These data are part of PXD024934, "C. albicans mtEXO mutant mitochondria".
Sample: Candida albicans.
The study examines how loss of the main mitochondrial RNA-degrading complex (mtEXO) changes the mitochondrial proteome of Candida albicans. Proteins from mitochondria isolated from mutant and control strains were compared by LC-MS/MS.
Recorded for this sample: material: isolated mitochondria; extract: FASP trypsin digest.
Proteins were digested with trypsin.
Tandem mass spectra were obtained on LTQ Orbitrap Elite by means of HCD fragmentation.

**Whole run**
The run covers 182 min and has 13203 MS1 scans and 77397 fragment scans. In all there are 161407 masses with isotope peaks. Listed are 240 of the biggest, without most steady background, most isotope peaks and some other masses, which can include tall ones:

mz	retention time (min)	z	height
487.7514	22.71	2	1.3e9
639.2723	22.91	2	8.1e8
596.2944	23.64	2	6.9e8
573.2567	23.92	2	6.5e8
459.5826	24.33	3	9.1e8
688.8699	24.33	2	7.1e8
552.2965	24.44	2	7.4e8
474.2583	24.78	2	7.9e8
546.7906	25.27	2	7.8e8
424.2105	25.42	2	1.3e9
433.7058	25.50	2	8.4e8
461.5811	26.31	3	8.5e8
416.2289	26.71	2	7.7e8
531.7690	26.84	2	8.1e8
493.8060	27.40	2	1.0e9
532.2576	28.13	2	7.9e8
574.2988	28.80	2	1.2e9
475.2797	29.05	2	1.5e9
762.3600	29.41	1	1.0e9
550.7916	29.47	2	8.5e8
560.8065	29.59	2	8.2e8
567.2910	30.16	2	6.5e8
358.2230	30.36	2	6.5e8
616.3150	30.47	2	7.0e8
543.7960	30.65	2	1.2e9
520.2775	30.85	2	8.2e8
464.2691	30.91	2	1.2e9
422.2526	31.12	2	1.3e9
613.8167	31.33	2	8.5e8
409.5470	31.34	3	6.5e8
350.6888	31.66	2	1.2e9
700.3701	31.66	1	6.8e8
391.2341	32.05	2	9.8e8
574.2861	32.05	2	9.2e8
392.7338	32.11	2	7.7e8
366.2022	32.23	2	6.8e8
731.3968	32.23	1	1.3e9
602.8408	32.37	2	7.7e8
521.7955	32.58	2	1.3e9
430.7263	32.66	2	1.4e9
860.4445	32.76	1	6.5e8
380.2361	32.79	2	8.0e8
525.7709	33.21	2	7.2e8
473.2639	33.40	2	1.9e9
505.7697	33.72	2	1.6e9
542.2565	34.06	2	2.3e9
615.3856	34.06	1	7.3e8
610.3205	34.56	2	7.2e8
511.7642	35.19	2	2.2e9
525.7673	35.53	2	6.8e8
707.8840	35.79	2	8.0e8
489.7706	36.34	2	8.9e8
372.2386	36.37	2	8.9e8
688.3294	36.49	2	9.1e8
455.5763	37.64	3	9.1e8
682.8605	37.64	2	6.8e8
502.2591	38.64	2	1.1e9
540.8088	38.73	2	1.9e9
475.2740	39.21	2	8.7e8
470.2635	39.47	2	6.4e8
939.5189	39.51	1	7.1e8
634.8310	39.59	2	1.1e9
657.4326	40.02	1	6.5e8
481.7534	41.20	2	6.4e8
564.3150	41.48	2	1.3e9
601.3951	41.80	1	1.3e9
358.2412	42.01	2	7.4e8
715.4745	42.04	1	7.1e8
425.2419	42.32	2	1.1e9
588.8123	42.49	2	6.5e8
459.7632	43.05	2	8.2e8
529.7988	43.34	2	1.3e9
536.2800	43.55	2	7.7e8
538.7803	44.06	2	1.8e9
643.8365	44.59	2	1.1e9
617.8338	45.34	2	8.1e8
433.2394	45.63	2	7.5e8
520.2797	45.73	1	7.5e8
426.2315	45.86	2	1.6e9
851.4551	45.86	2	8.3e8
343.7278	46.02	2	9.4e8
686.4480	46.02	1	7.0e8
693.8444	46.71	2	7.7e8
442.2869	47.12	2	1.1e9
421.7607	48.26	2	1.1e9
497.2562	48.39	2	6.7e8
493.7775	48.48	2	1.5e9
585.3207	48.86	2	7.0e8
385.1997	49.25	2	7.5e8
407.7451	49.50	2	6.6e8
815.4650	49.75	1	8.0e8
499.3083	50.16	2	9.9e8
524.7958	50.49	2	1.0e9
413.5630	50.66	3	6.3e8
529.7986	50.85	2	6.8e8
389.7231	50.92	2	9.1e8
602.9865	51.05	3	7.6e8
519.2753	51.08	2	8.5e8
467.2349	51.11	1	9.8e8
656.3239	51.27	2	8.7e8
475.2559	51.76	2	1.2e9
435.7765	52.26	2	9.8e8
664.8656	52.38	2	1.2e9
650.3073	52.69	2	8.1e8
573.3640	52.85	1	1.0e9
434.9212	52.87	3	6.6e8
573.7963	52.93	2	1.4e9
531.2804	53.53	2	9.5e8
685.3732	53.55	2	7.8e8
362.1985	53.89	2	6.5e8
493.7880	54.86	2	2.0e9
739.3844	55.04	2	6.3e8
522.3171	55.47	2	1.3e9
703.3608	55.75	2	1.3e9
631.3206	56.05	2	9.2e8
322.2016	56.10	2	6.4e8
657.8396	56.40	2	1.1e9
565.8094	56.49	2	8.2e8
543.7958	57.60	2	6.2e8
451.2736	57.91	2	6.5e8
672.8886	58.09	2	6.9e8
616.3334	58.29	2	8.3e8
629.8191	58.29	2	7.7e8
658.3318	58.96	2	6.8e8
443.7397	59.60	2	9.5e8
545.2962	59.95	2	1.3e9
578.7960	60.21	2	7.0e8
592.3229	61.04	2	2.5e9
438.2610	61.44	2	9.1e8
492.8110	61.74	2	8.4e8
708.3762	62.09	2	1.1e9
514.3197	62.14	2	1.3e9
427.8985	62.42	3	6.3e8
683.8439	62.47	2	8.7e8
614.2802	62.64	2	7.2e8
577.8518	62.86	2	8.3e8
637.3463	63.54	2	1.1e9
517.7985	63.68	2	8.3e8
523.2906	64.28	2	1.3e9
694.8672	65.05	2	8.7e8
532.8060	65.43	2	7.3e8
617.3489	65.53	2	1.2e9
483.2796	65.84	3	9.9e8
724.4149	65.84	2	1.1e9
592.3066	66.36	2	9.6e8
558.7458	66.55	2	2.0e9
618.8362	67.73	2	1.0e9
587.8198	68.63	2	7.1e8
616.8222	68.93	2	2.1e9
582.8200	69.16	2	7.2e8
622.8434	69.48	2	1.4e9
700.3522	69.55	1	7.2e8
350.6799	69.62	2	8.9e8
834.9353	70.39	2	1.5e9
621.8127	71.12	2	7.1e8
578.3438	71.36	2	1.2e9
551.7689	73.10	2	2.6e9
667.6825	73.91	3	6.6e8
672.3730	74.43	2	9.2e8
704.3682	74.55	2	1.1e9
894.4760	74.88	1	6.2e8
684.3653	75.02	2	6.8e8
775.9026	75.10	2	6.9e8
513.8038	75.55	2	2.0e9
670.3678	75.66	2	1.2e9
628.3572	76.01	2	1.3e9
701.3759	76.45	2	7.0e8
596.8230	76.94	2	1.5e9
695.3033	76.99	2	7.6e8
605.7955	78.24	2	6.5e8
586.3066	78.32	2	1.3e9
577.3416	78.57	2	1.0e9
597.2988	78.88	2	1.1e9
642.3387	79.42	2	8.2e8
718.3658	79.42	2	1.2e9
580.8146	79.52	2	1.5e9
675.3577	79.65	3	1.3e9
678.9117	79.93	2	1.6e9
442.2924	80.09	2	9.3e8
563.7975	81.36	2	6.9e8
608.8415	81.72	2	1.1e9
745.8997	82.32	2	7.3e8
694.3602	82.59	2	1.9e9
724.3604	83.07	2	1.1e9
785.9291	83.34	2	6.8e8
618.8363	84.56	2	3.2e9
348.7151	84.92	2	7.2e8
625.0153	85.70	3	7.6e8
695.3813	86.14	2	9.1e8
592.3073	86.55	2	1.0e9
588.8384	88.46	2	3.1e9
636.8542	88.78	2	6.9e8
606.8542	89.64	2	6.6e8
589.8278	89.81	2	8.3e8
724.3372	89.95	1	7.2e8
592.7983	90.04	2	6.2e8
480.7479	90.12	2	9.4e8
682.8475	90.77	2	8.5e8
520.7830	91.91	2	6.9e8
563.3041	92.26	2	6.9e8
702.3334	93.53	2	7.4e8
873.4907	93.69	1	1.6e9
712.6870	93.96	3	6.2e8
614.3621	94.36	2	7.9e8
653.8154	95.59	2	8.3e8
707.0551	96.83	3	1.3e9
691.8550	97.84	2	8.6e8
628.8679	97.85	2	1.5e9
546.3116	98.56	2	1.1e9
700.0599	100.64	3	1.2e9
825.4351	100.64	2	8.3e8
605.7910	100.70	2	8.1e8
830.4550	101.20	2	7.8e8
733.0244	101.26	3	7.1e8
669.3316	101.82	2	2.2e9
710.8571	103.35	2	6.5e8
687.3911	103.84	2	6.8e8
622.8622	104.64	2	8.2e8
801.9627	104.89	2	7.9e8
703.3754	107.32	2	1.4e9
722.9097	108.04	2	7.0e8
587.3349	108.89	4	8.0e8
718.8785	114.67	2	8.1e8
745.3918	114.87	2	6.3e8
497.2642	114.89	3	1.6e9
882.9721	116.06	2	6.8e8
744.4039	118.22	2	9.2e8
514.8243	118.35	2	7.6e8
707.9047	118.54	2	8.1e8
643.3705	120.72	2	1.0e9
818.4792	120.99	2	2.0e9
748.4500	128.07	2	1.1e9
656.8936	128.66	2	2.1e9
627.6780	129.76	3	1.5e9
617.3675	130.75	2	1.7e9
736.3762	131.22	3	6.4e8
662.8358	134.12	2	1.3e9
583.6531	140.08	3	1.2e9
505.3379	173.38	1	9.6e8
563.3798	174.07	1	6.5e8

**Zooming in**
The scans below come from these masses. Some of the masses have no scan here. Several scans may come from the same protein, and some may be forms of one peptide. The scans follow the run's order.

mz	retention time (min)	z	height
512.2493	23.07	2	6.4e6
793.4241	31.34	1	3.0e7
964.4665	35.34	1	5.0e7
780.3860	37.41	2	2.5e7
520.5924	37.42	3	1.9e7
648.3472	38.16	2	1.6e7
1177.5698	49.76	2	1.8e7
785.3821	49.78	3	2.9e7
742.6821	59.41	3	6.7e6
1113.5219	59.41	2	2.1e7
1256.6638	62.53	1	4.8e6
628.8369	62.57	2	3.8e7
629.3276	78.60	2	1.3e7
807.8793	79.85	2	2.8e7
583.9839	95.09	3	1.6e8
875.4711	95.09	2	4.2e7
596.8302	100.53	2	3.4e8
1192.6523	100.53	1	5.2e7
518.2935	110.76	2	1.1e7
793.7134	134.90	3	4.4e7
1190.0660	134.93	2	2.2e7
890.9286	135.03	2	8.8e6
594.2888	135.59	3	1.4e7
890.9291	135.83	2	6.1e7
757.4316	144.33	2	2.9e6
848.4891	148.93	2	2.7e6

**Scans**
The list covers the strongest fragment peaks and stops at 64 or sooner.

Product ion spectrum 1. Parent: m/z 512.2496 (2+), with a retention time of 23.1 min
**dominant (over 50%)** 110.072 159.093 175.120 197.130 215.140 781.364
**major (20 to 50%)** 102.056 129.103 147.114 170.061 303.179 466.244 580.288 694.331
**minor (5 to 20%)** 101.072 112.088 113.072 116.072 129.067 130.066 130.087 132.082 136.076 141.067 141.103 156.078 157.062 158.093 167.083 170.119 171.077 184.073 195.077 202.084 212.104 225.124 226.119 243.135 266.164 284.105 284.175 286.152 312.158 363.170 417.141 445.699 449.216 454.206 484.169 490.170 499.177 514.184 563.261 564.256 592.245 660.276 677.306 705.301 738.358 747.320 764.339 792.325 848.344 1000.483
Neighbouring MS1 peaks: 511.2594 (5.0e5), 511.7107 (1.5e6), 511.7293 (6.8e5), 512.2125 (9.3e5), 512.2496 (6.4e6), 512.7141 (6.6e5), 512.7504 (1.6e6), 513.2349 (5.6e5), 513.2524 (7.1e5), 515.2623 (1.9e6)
Labelled peaks: 101.07 [imm(Q)], 102.06 [a1], 112.09 [imm(R-NH3)], 136.08 [imm(Y)], 158.09 [y1-NH3], 175.12 [y1], 184.07 [internal SN-H2O], 202.08 [internal SN], 215.14 [a2], 225.12 [b2-H2O], 243.14 [b2], 286.15 [y2-NH3], 303.18 [y2], 312.16 [b3-H2O], 449.22 [y3-NH3], 466.24 [y3], 563.26 [y4-NH3], 580.29 [y4], 677.31 [y5-NH3], 694.33 [y5], 764.34 [y6-NH3], 781.36 [y6]
Matches:
  ELSNNYQR: 99%

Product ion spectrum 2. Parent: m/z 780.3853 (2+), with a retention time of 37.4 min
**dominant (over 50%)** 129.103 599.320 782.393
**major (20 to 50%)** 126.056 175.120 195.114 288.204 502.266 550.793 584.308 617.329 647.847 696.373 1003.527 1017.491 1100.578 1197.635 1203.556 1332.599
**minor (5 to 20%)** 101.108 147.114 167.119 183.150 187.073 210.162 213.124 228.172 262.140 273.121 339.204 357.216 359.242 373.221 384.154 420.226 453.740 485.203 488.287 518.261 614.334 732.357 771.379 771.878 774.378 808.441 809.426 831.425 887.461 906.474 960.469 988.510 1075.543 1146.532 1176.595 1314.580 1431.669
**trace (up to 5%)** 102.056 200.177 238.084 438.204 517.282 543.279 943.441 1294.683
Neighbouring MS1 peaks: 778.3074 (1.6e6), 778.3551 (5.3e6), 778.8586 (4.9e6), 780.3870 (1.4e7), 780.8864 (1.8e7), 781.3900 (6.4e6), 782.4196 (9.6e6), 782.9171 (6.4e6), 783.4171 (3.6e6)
Labelled peaks: 101.11 [a1], 102.06 [imm(E)], 175.12 [y1], 200.18 [a2], 210.16 [b2-H2O], 228.17 [b2], 288.20 [y2], 339.20 [b3-H2O], 357.22 [b3], 359.24 [y3], 488.29 [y4], 543.28 [b5], 599.32 [y5-H2O], 617.33 [y5], 732.36 [y6], 771.38 [parent-H2O++], 771.88 [parent-NH3++], 831.43 [y7], 943.44 [b9], 960.47 [y8], 1017.49 [y9], 1146.53 [y10], 1203.56 [y11], 1314.58 [y12-H2O], 1332.60 [y12], 1431.67 [y13]
Matches:
  KVEGEGEVDEEAIR: 99%

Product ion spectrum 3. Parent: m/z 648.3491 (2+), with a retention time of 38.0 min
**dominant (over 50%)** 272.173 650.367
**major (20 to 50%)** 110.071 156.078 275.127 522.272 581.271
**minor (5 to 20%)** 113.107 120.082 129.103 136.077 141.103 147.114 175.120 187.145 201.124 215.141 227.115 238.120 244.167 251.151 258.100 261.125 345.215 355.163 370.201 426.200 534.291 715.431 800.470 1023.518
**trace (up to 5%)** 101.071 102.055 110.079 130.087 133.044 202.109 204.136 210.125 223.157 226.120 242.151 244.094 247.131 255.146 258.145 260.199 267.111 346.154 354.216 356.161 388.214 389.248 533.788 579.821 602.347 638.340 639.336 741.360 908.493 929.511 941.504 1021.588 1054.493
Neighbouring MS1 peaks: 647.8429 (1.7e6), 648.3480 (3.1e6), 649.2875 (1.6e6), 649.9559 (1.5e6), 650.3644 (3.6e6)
Labelled peaks: none
Matches: not identified

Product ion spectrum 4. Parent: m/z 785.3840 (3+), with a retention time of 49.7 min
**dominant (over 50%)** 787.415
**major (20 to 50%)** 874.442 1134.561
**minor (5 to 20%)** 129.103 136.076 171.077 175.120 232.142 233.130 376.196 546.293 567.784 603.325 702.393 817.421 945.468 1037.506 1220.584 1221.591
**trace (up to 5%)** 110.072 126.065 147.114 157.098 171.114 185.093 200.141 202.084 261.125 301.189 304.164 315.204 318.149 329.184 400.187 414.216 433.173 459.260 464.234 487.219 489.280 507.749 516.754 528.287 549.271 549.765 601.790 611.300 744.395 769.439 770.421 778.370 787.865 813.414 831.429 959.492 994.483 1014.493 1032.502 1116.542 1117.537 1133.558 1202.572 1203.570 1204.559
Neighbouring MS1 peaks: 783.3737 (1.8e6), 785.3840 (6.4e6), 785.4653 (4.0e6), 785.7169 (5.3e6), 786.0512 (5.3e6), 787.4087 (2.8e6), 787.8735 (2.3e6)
Labelled peaks: 136.08 [imm(Y)], 157.10 [internal SP-CO], 175.12 [y1], 185.09 [internal SP], 200.14 [b2], 202.08 [internal SN], 233.13 [internal PY-CO], 261.13 [internal PY], 301.19 [b3], 318.15 [internal PYG], 376.20 [y3], 400.19 [internal PTSN], 433.17 [internal PYGD], 459.26 [b5], 464.23 [b10-H2O++], 487.22 [internal PTSNS], 489.28 [y4], 507.75 [b11-H2O++], 516.75 [b11++], 546.29 [b6], 567.78 [y10++], 601.79 [b13-H2O++], 603.33 [y5], 611.30 [y11++], 702.39 [y6], 744.40 [b8], 813.41 [b9-H2O], 817.42 [y7], 831.43 [b9], 874.44 [y8], 945.47 [b10], 1014.49 [b11-H2O], 1032.50 [b11], 1037.51 [y9], 1116.54 [y10-H2O], 1117.54 [y10-NH3], 1133.56 [b12], 1134.56 [y10], 1202.57 [b13-H2O], 1203.57 [b13-H2O isotope], 1204.56 [y11-NH3], 1220.58 [b13], 1221.59 [y11]
Matches:
  KATSASPTSNSTSPYGDVNLSNR: 99%

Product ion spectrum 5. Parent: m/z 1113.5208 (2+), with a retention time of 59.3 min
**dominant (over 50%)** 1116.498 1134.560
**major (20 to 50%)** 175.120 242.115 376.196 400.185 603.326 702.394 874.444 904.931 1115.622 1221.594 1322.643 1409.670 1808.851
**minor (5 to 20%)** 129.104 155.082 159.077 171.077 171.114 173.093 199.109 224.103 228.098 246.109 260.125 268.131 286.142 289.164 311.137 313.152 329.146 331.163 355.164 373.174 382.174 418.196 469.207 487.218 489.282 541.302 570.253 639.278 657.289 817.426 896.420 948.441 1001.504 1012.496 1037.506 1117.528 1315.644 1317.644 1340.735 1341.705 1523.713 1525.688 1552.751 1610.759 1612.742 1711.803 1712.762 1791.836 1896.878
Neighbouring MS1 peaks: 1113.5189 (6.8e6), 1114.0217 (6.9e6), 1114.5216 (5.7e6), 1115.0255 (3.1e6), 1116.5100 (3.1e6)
Relative to scan 4, this peptide measures about 128.10 Da lighter. Recurring here: scan 4's y4, y5, y6, y7, y8, y9, y10 and y11. Shifted by that mass: that scan's b5 to 331.16 (b4 here), b6 to 418.20 (b5 here).
Labelled peaks: 155.08 [b2-H2O], 159.08 [internal SA], 171.11 [internal PT-CO], 173.09 [b2], 175.12 [y1], 199.11 [internal PT], 228.10 [internal SAS-H2O], 242.12 [b3-H2O], 246.11 [internal SAS], 260.13 [b3], 268.13 [internal SPT-H2O], 286.14 [internal SPT], 289.16 [y2], 313.15 [b4-H2O], 329.15 [internal DVN], 331.16 [b4], 373.17 [internal SPTS], 376.20 [y3], 400.19 [b5-H2O], 418.20 [b5], 487.22 [internal PTSNS], 489.28 [y4], 603.33 [y5], 702.39 [y6], 817.43 [y7], 874.44 [y8], 896.42 [y17-NH3++], 904.93 [y17++], 948.44 [y18++], 1037.51 [y9], 1117.53 [y10-NH3], 1134.56 [y10], 1221.59 [y11], 1322.64 [y12], 1409.67 [y13], 1523.71 [y14], 1610.76 [y15], 1711.80 [y16], 1791.84 [y17-NH3], 1808.85 [y17]
Matches:
  ATSASPTSNSTSPYGDVNLSNR: 99%

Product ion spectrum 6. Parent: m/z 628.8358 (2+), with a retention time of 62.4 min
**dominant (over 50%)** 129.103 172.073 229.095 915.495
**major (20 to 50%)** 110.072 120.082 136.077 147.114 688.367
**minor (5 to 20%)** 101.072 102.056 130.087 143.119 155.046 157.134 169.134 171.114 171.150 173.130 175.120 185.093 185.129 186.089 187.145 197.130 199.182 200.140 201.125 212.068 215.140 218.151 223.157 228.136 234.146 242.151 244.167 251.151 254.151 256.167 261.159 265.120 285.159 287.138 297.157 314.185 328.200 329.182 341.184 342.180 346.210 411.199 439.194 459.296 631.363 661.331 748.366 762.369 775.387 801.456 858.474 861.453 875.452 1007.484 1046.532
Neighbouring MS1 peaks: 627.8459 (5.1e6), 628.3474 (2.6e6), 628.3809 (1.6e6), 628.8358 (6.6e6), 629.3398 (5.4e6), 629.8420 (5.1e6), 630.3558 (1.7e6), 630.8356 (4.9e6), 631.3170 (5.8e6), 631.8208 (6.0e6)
Labelled peaks: 101.07 [imm(Q)], 129.10 [y1-H2O], 130.09 [y1-NH3], 143.12 [internal GI-CO], 147.11 [y1], 155.05 [b2-NH3], 171.11 [internal GI], 172.07 [b2], 200.14 [y2-H2O], 201.13 [y2-NH3], 212.07 [b3-NH3], 218.15 [y2], 228.14 [internal GGI], 229.10 [b3], 242.15 [internal LQ], 285.16 [internal GGIG], 314.19 [a4], 328.20 [y3-H2O], 329.18 [y3-NH3], 342.18 [b4], 346.21 [y3], 439.19 [b6-NH3], 459.30 [y4], 688.37 [y7], 801.46 [y8], 858.47 [y9], 915.50 [y10]
Matches:
  NGGIGGLGGDLQAK: 99%

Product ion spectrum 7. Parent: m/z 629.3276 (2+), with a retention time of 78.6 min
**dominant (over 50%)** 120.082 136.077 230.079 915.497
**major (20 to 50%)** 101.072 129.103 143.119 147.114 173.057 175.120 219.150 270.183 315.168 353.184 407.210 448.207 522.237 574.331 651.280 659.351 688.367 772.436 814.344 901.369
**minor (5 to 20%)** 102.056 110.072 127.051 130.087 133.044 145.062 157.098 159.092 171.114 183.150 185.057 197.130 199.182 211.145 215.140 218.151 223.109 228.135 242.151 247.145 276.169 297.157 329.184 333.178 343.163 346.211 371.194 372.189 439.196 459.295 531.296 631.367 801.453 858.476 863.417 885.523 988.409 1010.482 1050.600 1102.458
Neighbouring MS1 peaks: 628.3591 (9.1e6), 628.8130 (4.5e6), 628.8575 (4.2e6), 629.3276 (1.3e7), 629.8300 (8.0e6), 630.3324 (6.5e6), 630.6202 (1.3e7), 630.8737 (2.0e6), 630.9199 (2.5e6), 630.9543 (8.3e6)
Relative to scan 6, this peptide measures about 0.98 Da heavier. Shared peaks include that scan's y1, y2, y3, y4, y7, y8, y9 and y10. Moved by the same mass: that scan's b2 to 173.06, b3 to 230.08, b4 to 343.16.
Labelled peaks: 101.07 [imm(Q)], 129.10 [y1-H2O], 130.09 [y1-NH3], 145.06 [a2], 147.11 [y1], 173.06 [b2], 218.15 [y2], 228.14 [internal GGI], 230.08 [b3], 315.17 [a4], 329.18 [y3-NH3], 343.16 [b4], 346.21 [y3], 439.20 [b6-H2O], 459.30 [y4], 688.37 [y7], 801.45 [y8], 858.48 [y9], 915.50 [y10]
Matches:
  N[Deamidated]GGIGGLGGDLQAK: 98%

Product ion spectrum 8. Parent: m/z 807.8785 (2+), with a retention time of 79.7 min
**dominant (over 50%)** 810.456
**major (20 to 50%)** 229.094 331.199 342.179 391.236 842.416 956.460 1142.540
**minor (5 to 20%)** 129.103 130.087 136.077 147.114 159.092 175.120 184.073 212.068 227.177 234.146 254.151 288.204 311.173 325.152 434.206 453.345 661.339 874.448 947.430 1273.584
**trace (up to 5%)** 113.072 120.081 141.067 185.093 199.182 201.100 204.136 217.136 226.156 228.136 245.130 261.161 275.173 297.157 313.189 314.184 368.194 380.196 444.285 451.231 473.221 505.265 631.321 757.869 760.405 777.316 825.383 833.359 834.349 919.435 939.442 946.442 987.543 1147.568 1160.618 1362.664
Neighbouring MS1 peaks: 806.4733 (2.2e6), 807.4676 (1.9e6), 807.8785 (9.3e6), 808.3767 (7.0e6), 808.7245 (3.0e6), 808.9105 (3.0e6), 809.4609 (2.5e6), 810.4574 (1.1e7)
Labelled peaks: 159.09 [imm(W)], 175.12 [y1], 201.10 [a2], 212.07 [b2-NH3], 228.14 [internal NL], 229.09 [b2], 288.20 [y2], 314.18 [a3], 325.15 [b3-NH3], 342.18 [b3], 473.22 [b4], 631.32 [y5], 825.38 [y7-NH3], 842.42 [y7], 939.44 [y8-NH3], 956.46 [y8], 1142.54 [y9], 1273.58 [y10]
Matches:
  NNLMWNPNNNDLR: 99%

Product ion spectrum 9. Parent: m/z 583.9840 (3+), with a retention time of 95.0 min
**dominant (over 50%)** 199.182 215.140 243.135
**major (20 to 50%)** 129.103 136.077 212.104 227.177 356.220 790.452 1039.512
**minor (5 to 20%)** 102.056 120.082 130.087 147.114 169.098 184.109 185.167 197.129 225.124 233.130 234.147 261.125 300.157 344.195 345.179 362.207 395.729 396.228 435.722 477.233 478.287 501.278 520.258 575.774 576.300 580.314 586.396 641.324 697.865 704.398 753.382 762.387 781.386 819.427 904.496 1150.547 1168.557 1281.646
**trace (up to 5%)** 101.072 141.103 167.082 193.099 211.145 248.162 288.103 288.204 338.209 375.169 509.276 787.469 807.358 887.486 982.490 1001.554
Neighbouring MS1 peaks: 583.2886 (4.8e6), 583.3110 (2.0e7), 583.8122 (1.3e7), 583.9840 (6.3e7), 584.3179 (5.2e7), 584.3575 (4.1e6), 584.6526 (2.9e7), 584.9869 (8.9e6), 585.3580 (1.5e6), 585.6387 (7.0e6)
Labelled peaks: 101.07 [imm(Q)], 102.06 [imm(E)], 129.10 [y1-H2O], 130.09 [y1-NH3], 136.08 [imm(Y)], 147.11 [y1], 199.18 [a2], 215.14 [internal IE-CO], 225.12 [internal IE-H2O], 227.18 [b2], 234.15 [y2], 243.14 [internal IE], 300.16 [internal LEG], 338.21 [b3-H2O], 344.20 [y3-H2O], 345.18 [y3-NH3], 356.22 [b3], 362.21 [y3], 477.23 [y4], 520.26 [y9++], 575.77 [y10-H2O++], 576.30 [y5], 641.32 [y11++], 697.87 [y12++], 704.40 [y6], 753.38 [y13-H2O++], 762.39 [y13++], 819.43 [y7], 982.49 [y8], 1039.51 [y9], 1150.55 [y10-H2O], 1168.56 [y10], 1281.65 [y11]
Matches:
  IIELLEGYDKVDQSK: 99%
Further peaks fit a co-eluting peptide: YPNPLANFTK, charge 2, m/z 582.81; its peaks: 248.16 [y2], 261.13 [b2], 375.17 [b3], 509.28 [y4], 580.31 [y5], 790.45 [y7], 904.50 [y8], 1001.55 [y9]

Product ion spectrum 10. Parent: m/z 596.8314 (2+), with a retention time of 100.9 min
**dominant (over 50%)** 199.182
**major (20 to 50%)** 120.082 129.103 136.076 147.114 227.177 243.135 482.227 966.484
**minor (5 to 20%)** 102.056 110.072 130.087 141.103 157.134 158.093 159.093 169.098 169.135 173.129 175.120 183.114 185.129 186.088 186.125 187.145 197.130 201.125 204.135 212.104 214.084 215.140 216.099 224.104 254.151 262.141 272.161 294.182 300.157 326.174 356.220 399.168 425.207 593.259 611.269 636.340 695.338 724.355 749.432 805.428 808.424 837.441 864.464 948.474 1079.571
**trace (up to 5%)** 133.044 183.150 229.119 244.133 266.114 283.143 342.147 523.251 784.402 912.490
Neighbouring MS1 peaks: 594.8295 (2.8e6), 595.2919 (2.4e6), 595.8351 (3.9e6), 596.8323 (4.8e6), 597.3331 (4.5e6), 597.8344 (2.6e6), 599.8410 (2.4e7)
Relative to scan 9, the neutral mass is about 557.28 Da lighter. Shared peaks include scan 9's b2, b3 and y1. Shifted by that mass: that scan's y7 to 262.14 (y2 here), y8 to 425.21 (y3 here), y9 to 482.23 (y4 here), y10 to 611.27 (y5 here), y11 to 724.36 (y6 here).
Labelled peaks: 102.06 [imm(E)], 129.10 [y1-H2O], 130.09 [y1-NH3], 136.08 [imm(Y)], 147.11 [y1], 199.18 [a2], 215.14 [internal IE-CO], 227.18 [b2], 243.14 [internal IE], 244.13 [y2-H2O], 262.14 [y2], 300.16 [internal LEG], 356.22 [b3], 425.21 [y3], 482.23 [y4], 593.26 [y5-H2O], 611.27 [y5], 724.36 [y6], 837.44 [y7], 948.47 [y8-H2O], 966.48 [y8], 1079.57 [y9]
Matches:
  IIELLEGYDK: 99%

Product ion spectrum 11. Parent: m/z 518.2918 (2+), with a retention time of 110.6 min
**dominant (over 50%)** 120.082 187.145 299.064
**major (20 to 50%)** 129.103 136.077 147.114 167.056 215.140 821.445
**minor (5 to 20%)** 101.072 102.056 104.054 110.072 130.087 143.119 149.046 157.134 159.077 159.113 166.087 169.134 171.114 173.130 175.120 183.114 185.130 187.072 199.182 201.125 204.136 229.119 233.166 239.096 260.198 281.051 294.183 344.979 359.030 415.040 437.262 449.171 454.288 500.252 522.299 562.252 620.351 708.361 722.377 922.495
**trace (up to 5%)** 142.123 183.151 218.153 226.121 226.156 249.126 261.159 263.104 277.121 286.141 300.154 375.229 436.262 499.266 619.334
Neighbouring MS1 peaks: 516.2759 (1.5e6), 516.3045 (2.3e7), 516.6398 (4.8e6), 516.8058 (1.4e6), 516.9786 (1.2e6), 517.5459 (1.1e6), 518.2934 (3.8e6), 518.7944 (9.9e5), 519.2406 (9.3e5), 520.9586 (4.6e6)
Labelled peaks: 102.06 [imm(E)], 120.08 [imm(F)], 129.10 [y1-H2O], 130.09 [y1-NH3], 147.11 [y1], 173.13 [a2], 183.11 [b2-H2O], 201.13 [b2], 218.15 [y2], 722.38 [y6], 922.50 [y8]
Matches:
  ISLLDFEAK: 99%

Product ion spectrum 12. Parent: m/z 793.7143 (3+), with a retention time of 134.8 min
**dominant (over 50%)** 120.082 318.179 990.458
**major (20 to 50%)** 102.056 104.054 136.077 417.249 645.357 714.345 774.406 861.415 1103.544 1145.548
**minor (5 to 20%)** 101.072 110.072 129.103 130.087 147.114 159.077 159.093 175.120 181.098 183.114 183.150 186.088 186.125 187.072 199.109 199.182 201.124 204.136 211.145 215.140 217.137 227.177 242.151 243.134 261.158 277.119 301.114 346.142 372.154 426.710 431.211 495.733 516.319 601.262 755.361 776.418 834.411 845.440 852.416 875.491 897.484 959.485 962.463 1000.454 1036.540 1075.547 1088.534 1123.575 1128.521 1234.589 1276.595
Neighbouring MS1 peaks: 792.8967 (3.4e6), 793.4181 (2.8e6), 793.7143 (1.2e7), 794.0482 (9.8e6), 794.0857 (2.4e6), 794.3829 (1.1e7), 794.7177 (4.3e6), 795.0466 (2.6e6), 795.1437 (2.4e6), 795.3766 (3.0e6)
Labelled peaks: 102.06 [imm(E)], 104.05 [imm(M)], 120.08 [imm(F)], 129.10 [y1-H2O], 130.09 [y1-NH3], 147.11 [y1], 159.08 [internal GE-CO], 186.09 [internal NA], 186.13 [y2-H2O], 187.07 [internal GE], 204.14 [y2], 215.14 [internal EL-CO], 243.13 [internal EL], 261.16 [y3], 277.12 [internal FE], 301.11 [internal GEN], 318.18 [y4], 372.15 [internal GENA], 417.25 [y5], 431.21 [b7++], 495.73 [b8++], 516.32 [y6], 601.26 [b5], 645.36 [y7], 714.35 [b6], 774.41 [y8], 845.44 [y9], 861.42 [b7], 959.49 [y10], 962.46 [a8], 990.46 [b8], 1075.55 [a9], 1088.53 [y11], 1103.54 [b9], 1128.52 [y12-NH3], 1145.55 [y12], 1234.59 [b10], 1276.60 [y13]
Matches:
  ARDEELFELMGENAEEVVGGGK: 99%

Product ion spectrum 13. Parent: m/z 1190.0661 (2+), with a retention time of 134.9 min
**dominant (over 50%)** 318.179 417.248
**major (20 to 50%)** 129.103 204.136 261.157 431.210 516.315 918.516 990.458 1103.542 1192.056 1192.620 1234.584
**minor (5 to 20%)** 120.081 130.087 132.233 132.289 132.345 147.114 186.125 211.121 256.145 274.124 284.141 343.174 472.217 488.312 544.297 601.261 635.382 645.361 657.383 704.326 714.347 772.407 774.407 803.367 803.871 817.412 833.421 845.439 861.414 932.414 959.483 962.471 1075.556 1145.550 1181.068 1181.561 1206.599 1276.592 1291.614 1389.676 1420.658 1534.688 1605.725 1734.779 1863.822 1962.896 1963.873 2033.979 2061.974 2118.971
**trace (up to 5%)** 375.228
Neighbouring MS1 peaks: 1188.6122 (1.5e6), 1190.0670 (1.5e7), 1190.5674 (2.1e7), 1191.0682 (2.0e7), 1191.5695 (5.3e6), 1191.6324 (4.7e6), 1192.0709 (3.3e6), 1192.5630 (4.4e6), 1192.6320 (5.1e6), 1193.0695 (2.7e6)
The same neutral mass as scan 12, at another charge and at about the same time. The peaks in common include scan 12's y5, y6, y7, y8, y9, y10, y12 and y13.
Labelled peaks: 120.08 [imm(F)], 129.10 [y1-H2O], 130.09 [y1-NH3], 147.11 [y1], 186.13 [y2-H2O], 204.14 [y2], 211.12 [b2-NH3], 261.16 [y3], 318.18 [y4], 343.17 [b3], 417.25 [y5], 472.22 [b4], 516.32 [y6], 601.26 [b5], 645.36 [y7], 714.35 [b6], 774.41 [y8], 803.37 [b14++], 803.87 [b14++ isotope], 833.42 [a7], 845.44 [y9], 861.41 [b7], 932.41 [b16++], 959.48 [y10], 990.46 [b8], 1103.54 [b9], 1145.55 [y12], 1181.07 [parent-H2O++], 1181.56 [parent-NH3++], 1234.58 [b10], 1276.59 [y13], 1291.61 [b11], 1389.68 [y14], 1420.66 [b12], 1534.69 [b13], 1605.73 [b14], 1734.78 [b15], 1863.82 [b16], 1962.90 [b17], 2061.97 [b18], 2118.97 [b19]
Matches:
  ARDEELFELMGENAEEVVGGGK: 99%

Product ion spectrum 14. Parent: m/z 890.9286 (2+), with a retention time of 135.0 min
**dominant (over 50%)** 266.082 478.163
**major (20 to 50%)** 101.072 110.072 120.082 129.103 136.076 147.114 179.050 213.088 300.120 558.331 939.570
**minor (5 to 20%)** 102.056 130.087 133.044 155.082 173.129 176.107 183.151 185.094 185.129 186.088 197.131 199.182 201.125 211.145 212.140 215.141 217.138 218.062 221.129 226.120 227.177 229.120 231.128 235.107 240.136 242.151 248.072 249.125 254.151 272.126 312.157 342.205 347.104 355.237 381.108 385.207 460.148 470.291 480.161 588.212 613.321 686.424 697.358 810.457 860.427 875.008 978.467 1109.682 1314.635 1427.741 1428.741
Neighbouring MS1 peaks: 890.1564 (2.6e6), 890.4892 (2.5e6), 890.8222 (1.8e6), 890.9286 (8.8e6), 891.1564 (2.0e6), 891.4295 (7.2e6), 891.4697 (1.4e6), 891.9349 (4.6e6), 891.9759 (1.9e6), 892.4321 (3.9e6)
Labelled peaks: 101.07 [imm(Q)], 133.04 [imm(C(cam))], 136.08 [imm(Y)], 173.13 [a2], 179.05 [y1], 201.13 [b2], 240.14 [b3-H2O], 248.07 [y2-H2O], 266.08 [y2], 300.12 [internal PDS], 381.11 [y3], 460.15 [y4-H2O], 478.16 [y4], 588.21 [y5-H2O], 697.36 [b7-H2O], 860.43 [b8-H2O]
Matches:
  TVGQTIDYILAQPDSC[Carbamidomethyl]: 90%

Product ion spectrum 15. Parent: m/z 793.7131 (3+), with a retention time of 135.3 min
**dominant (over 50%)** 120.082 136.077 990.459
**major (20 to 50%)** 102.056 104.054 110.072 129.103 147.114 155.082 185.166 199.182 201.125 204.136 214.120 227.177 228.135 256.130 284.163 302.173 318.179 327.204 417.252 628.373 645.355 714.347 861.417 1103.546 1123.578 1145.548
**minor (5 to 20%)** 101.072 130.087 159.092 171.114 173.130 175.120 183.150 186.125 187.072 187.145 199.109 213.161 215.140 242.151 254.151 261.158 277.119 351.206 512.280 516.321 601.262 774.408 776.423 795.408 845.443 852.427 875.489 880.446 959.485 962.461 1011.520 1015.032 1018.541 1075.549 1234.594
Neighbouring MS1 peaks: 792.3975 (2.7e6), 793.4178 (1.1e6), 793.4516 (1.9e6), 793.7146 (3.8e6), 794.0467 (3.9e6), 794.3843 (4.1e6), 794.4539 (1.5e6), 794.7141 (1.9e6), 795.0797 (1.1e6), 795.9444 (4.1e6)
The same neutral mass as scan 13, in a different charge state and at about the same time. Shared peaks include that scan's y4, y5, y6, y7, y8, y9, y10 and y12.
Labelled peaks: 102.06 [imm(E)], 104.05 [imm(M)], 120.08 [imm(F)], 129.10 [y1-H2O], 130.09 [y1-NH3], 147.11 [y1], 186.13 [y2-H2O], 187.07 [internal GE], 204.14 [y2], 214.12 [internal VGG], 261.16 [y3], 277.12 [internal FE], 318.18 [y4], 417.25 [y5], 516.32 [y6], 601.26 [b5], 645.36 [y7], 714.35 [b6], 774.41 [y8], 845.44 [y9], 861.42 [b7], 959.49 [y10], 962.46 [a8], 990.46 [b8], 1075.55 [a9], 1103.55 [b9], 1145.55 [y12], 1234.59 [b10]
Matches:
  ARDEELFELMGENAEEVVGGGK: 99%

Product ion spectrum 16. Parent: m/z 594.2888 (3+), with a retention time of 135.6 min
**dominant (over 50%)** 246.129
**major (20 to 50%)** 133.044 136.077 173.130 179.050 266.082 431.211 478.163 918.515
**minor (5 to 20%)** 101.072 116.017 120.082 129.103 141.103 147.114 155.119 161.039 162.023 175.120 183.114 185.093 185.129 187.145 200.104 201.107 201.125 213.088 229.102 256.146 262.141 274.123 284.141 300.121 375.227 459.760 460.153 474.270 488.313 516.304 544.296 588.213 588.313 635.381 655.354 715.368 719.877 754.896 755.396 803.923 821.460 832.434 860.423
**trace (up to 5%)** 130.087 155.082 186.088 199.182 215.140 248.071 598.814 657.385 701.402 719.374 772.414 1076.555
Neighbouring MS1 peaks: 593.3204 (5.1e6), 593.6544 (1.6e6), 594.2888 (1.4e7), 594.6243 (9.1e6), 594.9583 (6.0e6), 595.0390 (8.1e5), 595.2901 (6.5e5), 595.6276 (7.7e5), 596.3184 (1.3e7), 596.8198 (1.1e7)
Same neutral mass as scan 14, in a different charge state. Shared peaks include scan 14's b2, y1, y2 and y4.
Labelled peaks: 101.07 [imm(Q)], 133.04 [imm(C(cam))], 136.08 [imm(Y)], 161.04 [y1-H2O], 173.13 [a2], 179.05 [y1], 183.11 [b2-H2O], 201.13 [b2], 248.07 [y2-H2O], 266.08 [y2], 300.12 [internal PDS], 460.15 [y4-H2O], 478.16 [y4], 588.21 [y5-H2O], 715.37 [b7], 860.42 [b8-H2O]
Matches:
  TVGQTIDYILAQPDSC[Carbamidomethyl]: 90%

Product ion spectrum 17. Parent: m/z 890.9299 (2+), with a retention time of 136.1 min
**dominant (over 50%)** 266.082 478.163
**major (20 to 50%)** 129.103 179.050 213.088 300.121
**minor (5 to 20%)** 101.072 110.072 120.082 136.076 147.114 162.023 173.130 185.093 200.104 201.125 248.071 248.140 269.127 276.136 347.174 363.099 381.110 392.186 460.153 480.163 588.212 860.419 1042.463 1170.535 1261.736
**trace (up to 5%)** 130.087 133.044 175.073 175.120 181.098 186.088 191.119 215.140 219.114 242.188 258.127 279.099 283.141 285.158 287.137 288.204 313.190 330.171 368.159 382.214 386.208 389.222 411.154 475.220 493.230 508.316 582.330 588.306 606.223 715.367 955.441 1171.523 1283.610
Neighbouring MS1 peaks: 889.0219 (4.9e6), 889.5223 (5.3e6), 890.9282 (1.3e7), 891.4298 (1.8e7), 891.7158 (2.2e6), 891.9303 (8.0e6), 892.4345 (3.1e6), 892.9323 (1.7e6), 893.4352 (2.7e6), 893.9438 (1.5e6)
The same neutral mass as scan 16, in a different charge state and at about the same time. The peaks in common include that scan's b2, b7, y1, y2 and y4.
Labelled peaks: 101.07 [imm(Q)], 133.04 [imm(C(cam))], 136.08 [imm(Y)], 173.13 [a2], 179.05 [y1], 185.09 [internal PD-CO], 186.09 [internal GQ], 200.10 [internal AQ], 201.13 [b2], 213.09 [internal PD], 215.14 [internal TI], 248.07 [y2-H2O], 266.08 [y2], 269.13 [internal GQT-H2O], 279.10 [internal DY], 285.16 [internal VGQ], 287.14 [internal GQT], 300.12 [internal PDS], 313.19 [internal LAQ], 330.17 [internal TID], 363.10 [y3-H2O], 381.11 [y3], 386.21 [b4], 392.19 [internal IDY], 460.15 [y4-H2O], 478.16 [y4], 493.23 [internal TIDY], 582.33 [b6-H2O], 588.21 [y5-H2O], 606.22 [y5], 715.37 [b7], 860.42 [b8-H2O]
Matches:
  TVGQTIDYILAQPDSC[Carbamidomethyl]: 99%

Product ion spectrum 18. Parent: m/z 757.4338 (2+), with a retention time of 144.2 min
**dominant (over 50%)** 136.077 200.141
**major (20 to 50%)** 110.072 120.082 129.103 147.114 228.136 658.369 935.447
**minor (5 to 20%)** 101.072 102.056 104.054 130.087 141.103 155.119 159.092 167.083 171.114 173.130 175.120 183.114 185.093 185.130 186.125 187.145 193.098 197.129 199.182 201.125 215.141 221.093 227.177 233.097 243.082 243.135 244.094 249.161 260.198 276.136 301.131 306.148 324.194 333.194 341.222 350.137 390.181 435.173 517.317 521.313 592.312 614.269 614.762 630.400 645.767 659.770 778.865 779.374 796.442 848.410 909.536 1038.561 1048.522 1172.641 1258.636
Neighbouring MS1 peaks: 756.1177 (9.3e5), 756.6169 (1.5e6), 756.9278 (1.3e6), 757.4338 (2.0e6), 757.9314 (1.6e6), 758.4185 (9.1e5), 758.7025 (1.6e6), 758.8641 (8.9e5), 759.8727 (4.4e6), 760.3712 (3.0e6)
Labelled peaks: 102.06 [imm(E)], 129.10 [y1-H2O], 130.09 [y1-NH3], 147.11 [y1], 159.09 [imm(W)], 200.14 [a2], 228.14 [b2], 324.19 [b3-NH3], 333.19 [y2], 341.22 [b3], 517.32 [y4], 630.40 [y5], 1172.64 [y10]
Matches:
  NLLENEGIIALWK via the M+1 peak: 99%

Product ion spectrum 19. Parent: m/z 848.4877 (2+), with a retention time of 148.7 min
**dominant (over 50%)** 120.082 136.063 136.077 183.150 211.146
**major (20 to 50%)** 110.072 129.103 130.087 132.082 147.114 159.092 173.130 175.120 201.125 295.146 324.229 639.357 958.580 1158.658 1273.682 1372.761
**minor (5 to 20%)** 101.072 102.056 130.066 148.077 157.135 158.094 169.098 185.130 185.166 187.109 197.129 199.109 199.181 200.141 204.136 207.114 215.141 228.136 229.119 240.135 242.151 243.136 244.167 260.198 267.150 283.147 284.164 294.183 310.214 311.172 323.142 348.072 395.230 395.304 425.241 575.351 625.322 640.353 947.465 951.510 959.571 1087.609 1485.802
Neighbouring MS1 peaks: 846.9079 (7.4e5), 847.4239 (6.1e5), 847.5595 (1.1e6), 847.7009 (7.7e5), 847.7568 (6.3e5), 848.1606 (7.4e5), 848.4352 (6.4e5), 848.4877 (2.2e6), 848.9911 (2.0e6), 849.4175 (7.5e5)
Labelled peaks: 102.06 [imm(E)], 158.09 [y1-NH3], 175.12 [y1], 183.15 [a2], 211.15 [b2], 310.21 [internal PIV], 324.23 [b3], 425.24 [internal PIVD], 575.35 [y5], 625.32 [internal PIVDAE], 958.58 [y9], 1087.61 [y10], 1158.66 [y11], 1273.68 [y12], 1372.76 [y13], 1485.80 [y14]
Matches:
  LPIVDAEGNLVSLISR: 99%

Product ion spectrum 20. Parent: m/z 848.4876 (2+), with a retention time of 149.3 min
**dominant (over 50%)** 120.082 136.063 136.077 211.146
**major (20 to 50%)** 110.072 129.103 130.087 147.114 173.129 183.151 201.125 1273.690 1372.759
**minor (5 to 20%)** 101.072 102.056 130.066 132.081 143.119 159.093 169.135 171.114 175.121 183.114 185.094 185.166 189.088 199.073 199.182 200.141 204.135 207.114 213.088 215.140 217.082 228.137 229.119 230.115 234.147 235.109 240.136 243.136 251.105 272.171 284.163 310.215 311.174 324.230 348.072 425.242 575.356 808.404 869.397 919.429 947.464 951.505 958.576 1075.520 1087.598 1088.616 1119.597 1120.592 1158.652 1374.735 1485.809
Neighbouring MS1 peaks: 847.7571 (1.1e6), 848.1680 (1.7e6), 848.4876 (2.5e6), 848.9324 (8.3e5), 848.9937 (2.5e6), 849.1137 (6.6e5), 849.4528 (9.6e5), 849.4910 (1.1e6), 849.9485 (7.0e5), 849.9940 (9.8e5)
The same precursor as scan 19. Shared peaks include scan 19's b3, y1, y5, y9, y10, y11, y12 and y13.
Labelled peaks: 102.06 [imm(E)], 175.12 [y1], 183.15 [a2], 211.15 [b2], 310.22 [internal PIV], 324.23 [b3], 425.24 [internal PIVD], 575.36 [y5], 958.58 [y9], 1087.60 [y10], 1158.65 [y11], 1273.69 [y12], 1372.76 [y13]
Matches:
  LPIVDAEGNLVSLISR: 99%

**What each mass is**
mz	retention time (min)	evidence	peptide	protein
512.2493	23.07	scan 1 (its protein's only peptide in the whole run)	ELSNNYQR	TPC1 (rests on one peptide)
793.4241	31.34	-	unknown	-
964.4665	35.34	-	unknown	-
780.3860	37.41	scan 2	KVEGEGEVDEEAIR	MRPL36
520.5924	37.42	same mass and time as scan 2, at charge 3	KVEGEGEVDEEAIR	MRPL36
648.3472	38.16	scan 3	unknown	-
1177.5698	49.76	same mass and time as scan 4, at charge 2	KATSASPTSNSTSPYGDVNLSNR	MRPL36
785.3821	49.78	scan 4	KATSASPTSNSTSPYGDVNLSNR	MRPL36
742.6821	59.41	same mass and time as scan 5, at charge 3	ATSASPTSNSTSPYGDVNLSNR	MRPL36
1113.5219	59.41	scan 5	ATSASPTSNSTSPYGDVNLSNR	MRPL36
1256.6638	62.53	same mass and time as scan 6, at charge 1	NGGIGGLGGDLQAK	MRPL36
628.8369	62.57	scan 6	NGGIGGLGGDLQAK	MRPL36
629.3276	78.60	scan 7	N[Deamidated]GGIGGLGGDLQAK	MRPL36
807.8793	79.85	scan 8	NNLMWNPNNNDLR	MRPL36
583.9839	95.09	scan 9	IIELLEGYDKVDQSK	ACP1
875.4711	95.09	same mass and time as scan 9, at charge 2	IIELLEGYDKVDQSK	ACP1
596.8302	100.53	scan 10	IIELLEGYDK	ACP1
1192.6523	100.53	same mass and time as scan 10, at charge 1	IIELLEGYDK	ACP1
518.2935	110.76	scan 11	ISLLDFEAK	RNA exonuclease 3 (Q5AAW5)
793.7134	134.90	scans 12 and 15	ARDEELFELMGENAEEVVGGGK	MRPL36
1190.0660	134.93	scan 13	ARDEELFELMGENAEEVVGGGK	MRPL36
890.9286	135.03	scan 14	TVGQTIDYILAQPDSC[Carbamidomethyl]	ACP1
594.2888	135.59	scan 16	TVGQTIDYILAQPDSC[Carbamidomethyl]	ACP1
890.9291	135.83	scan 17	TVGQTIDYILAQPDSC[Carbamidomethyl]	ACP1
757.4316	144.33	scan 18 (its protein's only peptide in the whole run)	NLLENEGIIALWK via the M+1 peak	TPC1 (rests on one peptide)
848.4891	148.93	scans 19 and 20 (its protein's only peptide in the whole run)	LPIVDAEGNLVSLISR	IMH3 (rests on one peptide)

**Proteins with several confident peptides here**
- Scans 1 and 18: 2 peptides of Mitochondrial thiamine pyrophosphate carrier 1 (TPC1, Q59Q36). These scans cover residues 64-76 and 199-206 of its 301 residues.
- Scans 2, 4, 5, 6, 7, 8, 12, 13 and 15: 6 peptides of Mitochondrial 54S ribosomal protein YmL36 (MRPL36, Q59YH5). These scans cover residues 21-43, 93-119, 155-168 and 177-198 of its 210 residues.
- Scans 9, 10, 14, 16 and 17: 3 peptides of Acyl carrier protein (ACP1, A0A1D8PDT0). These scans cover residues 70-84 and 129-144 of its 144 residues.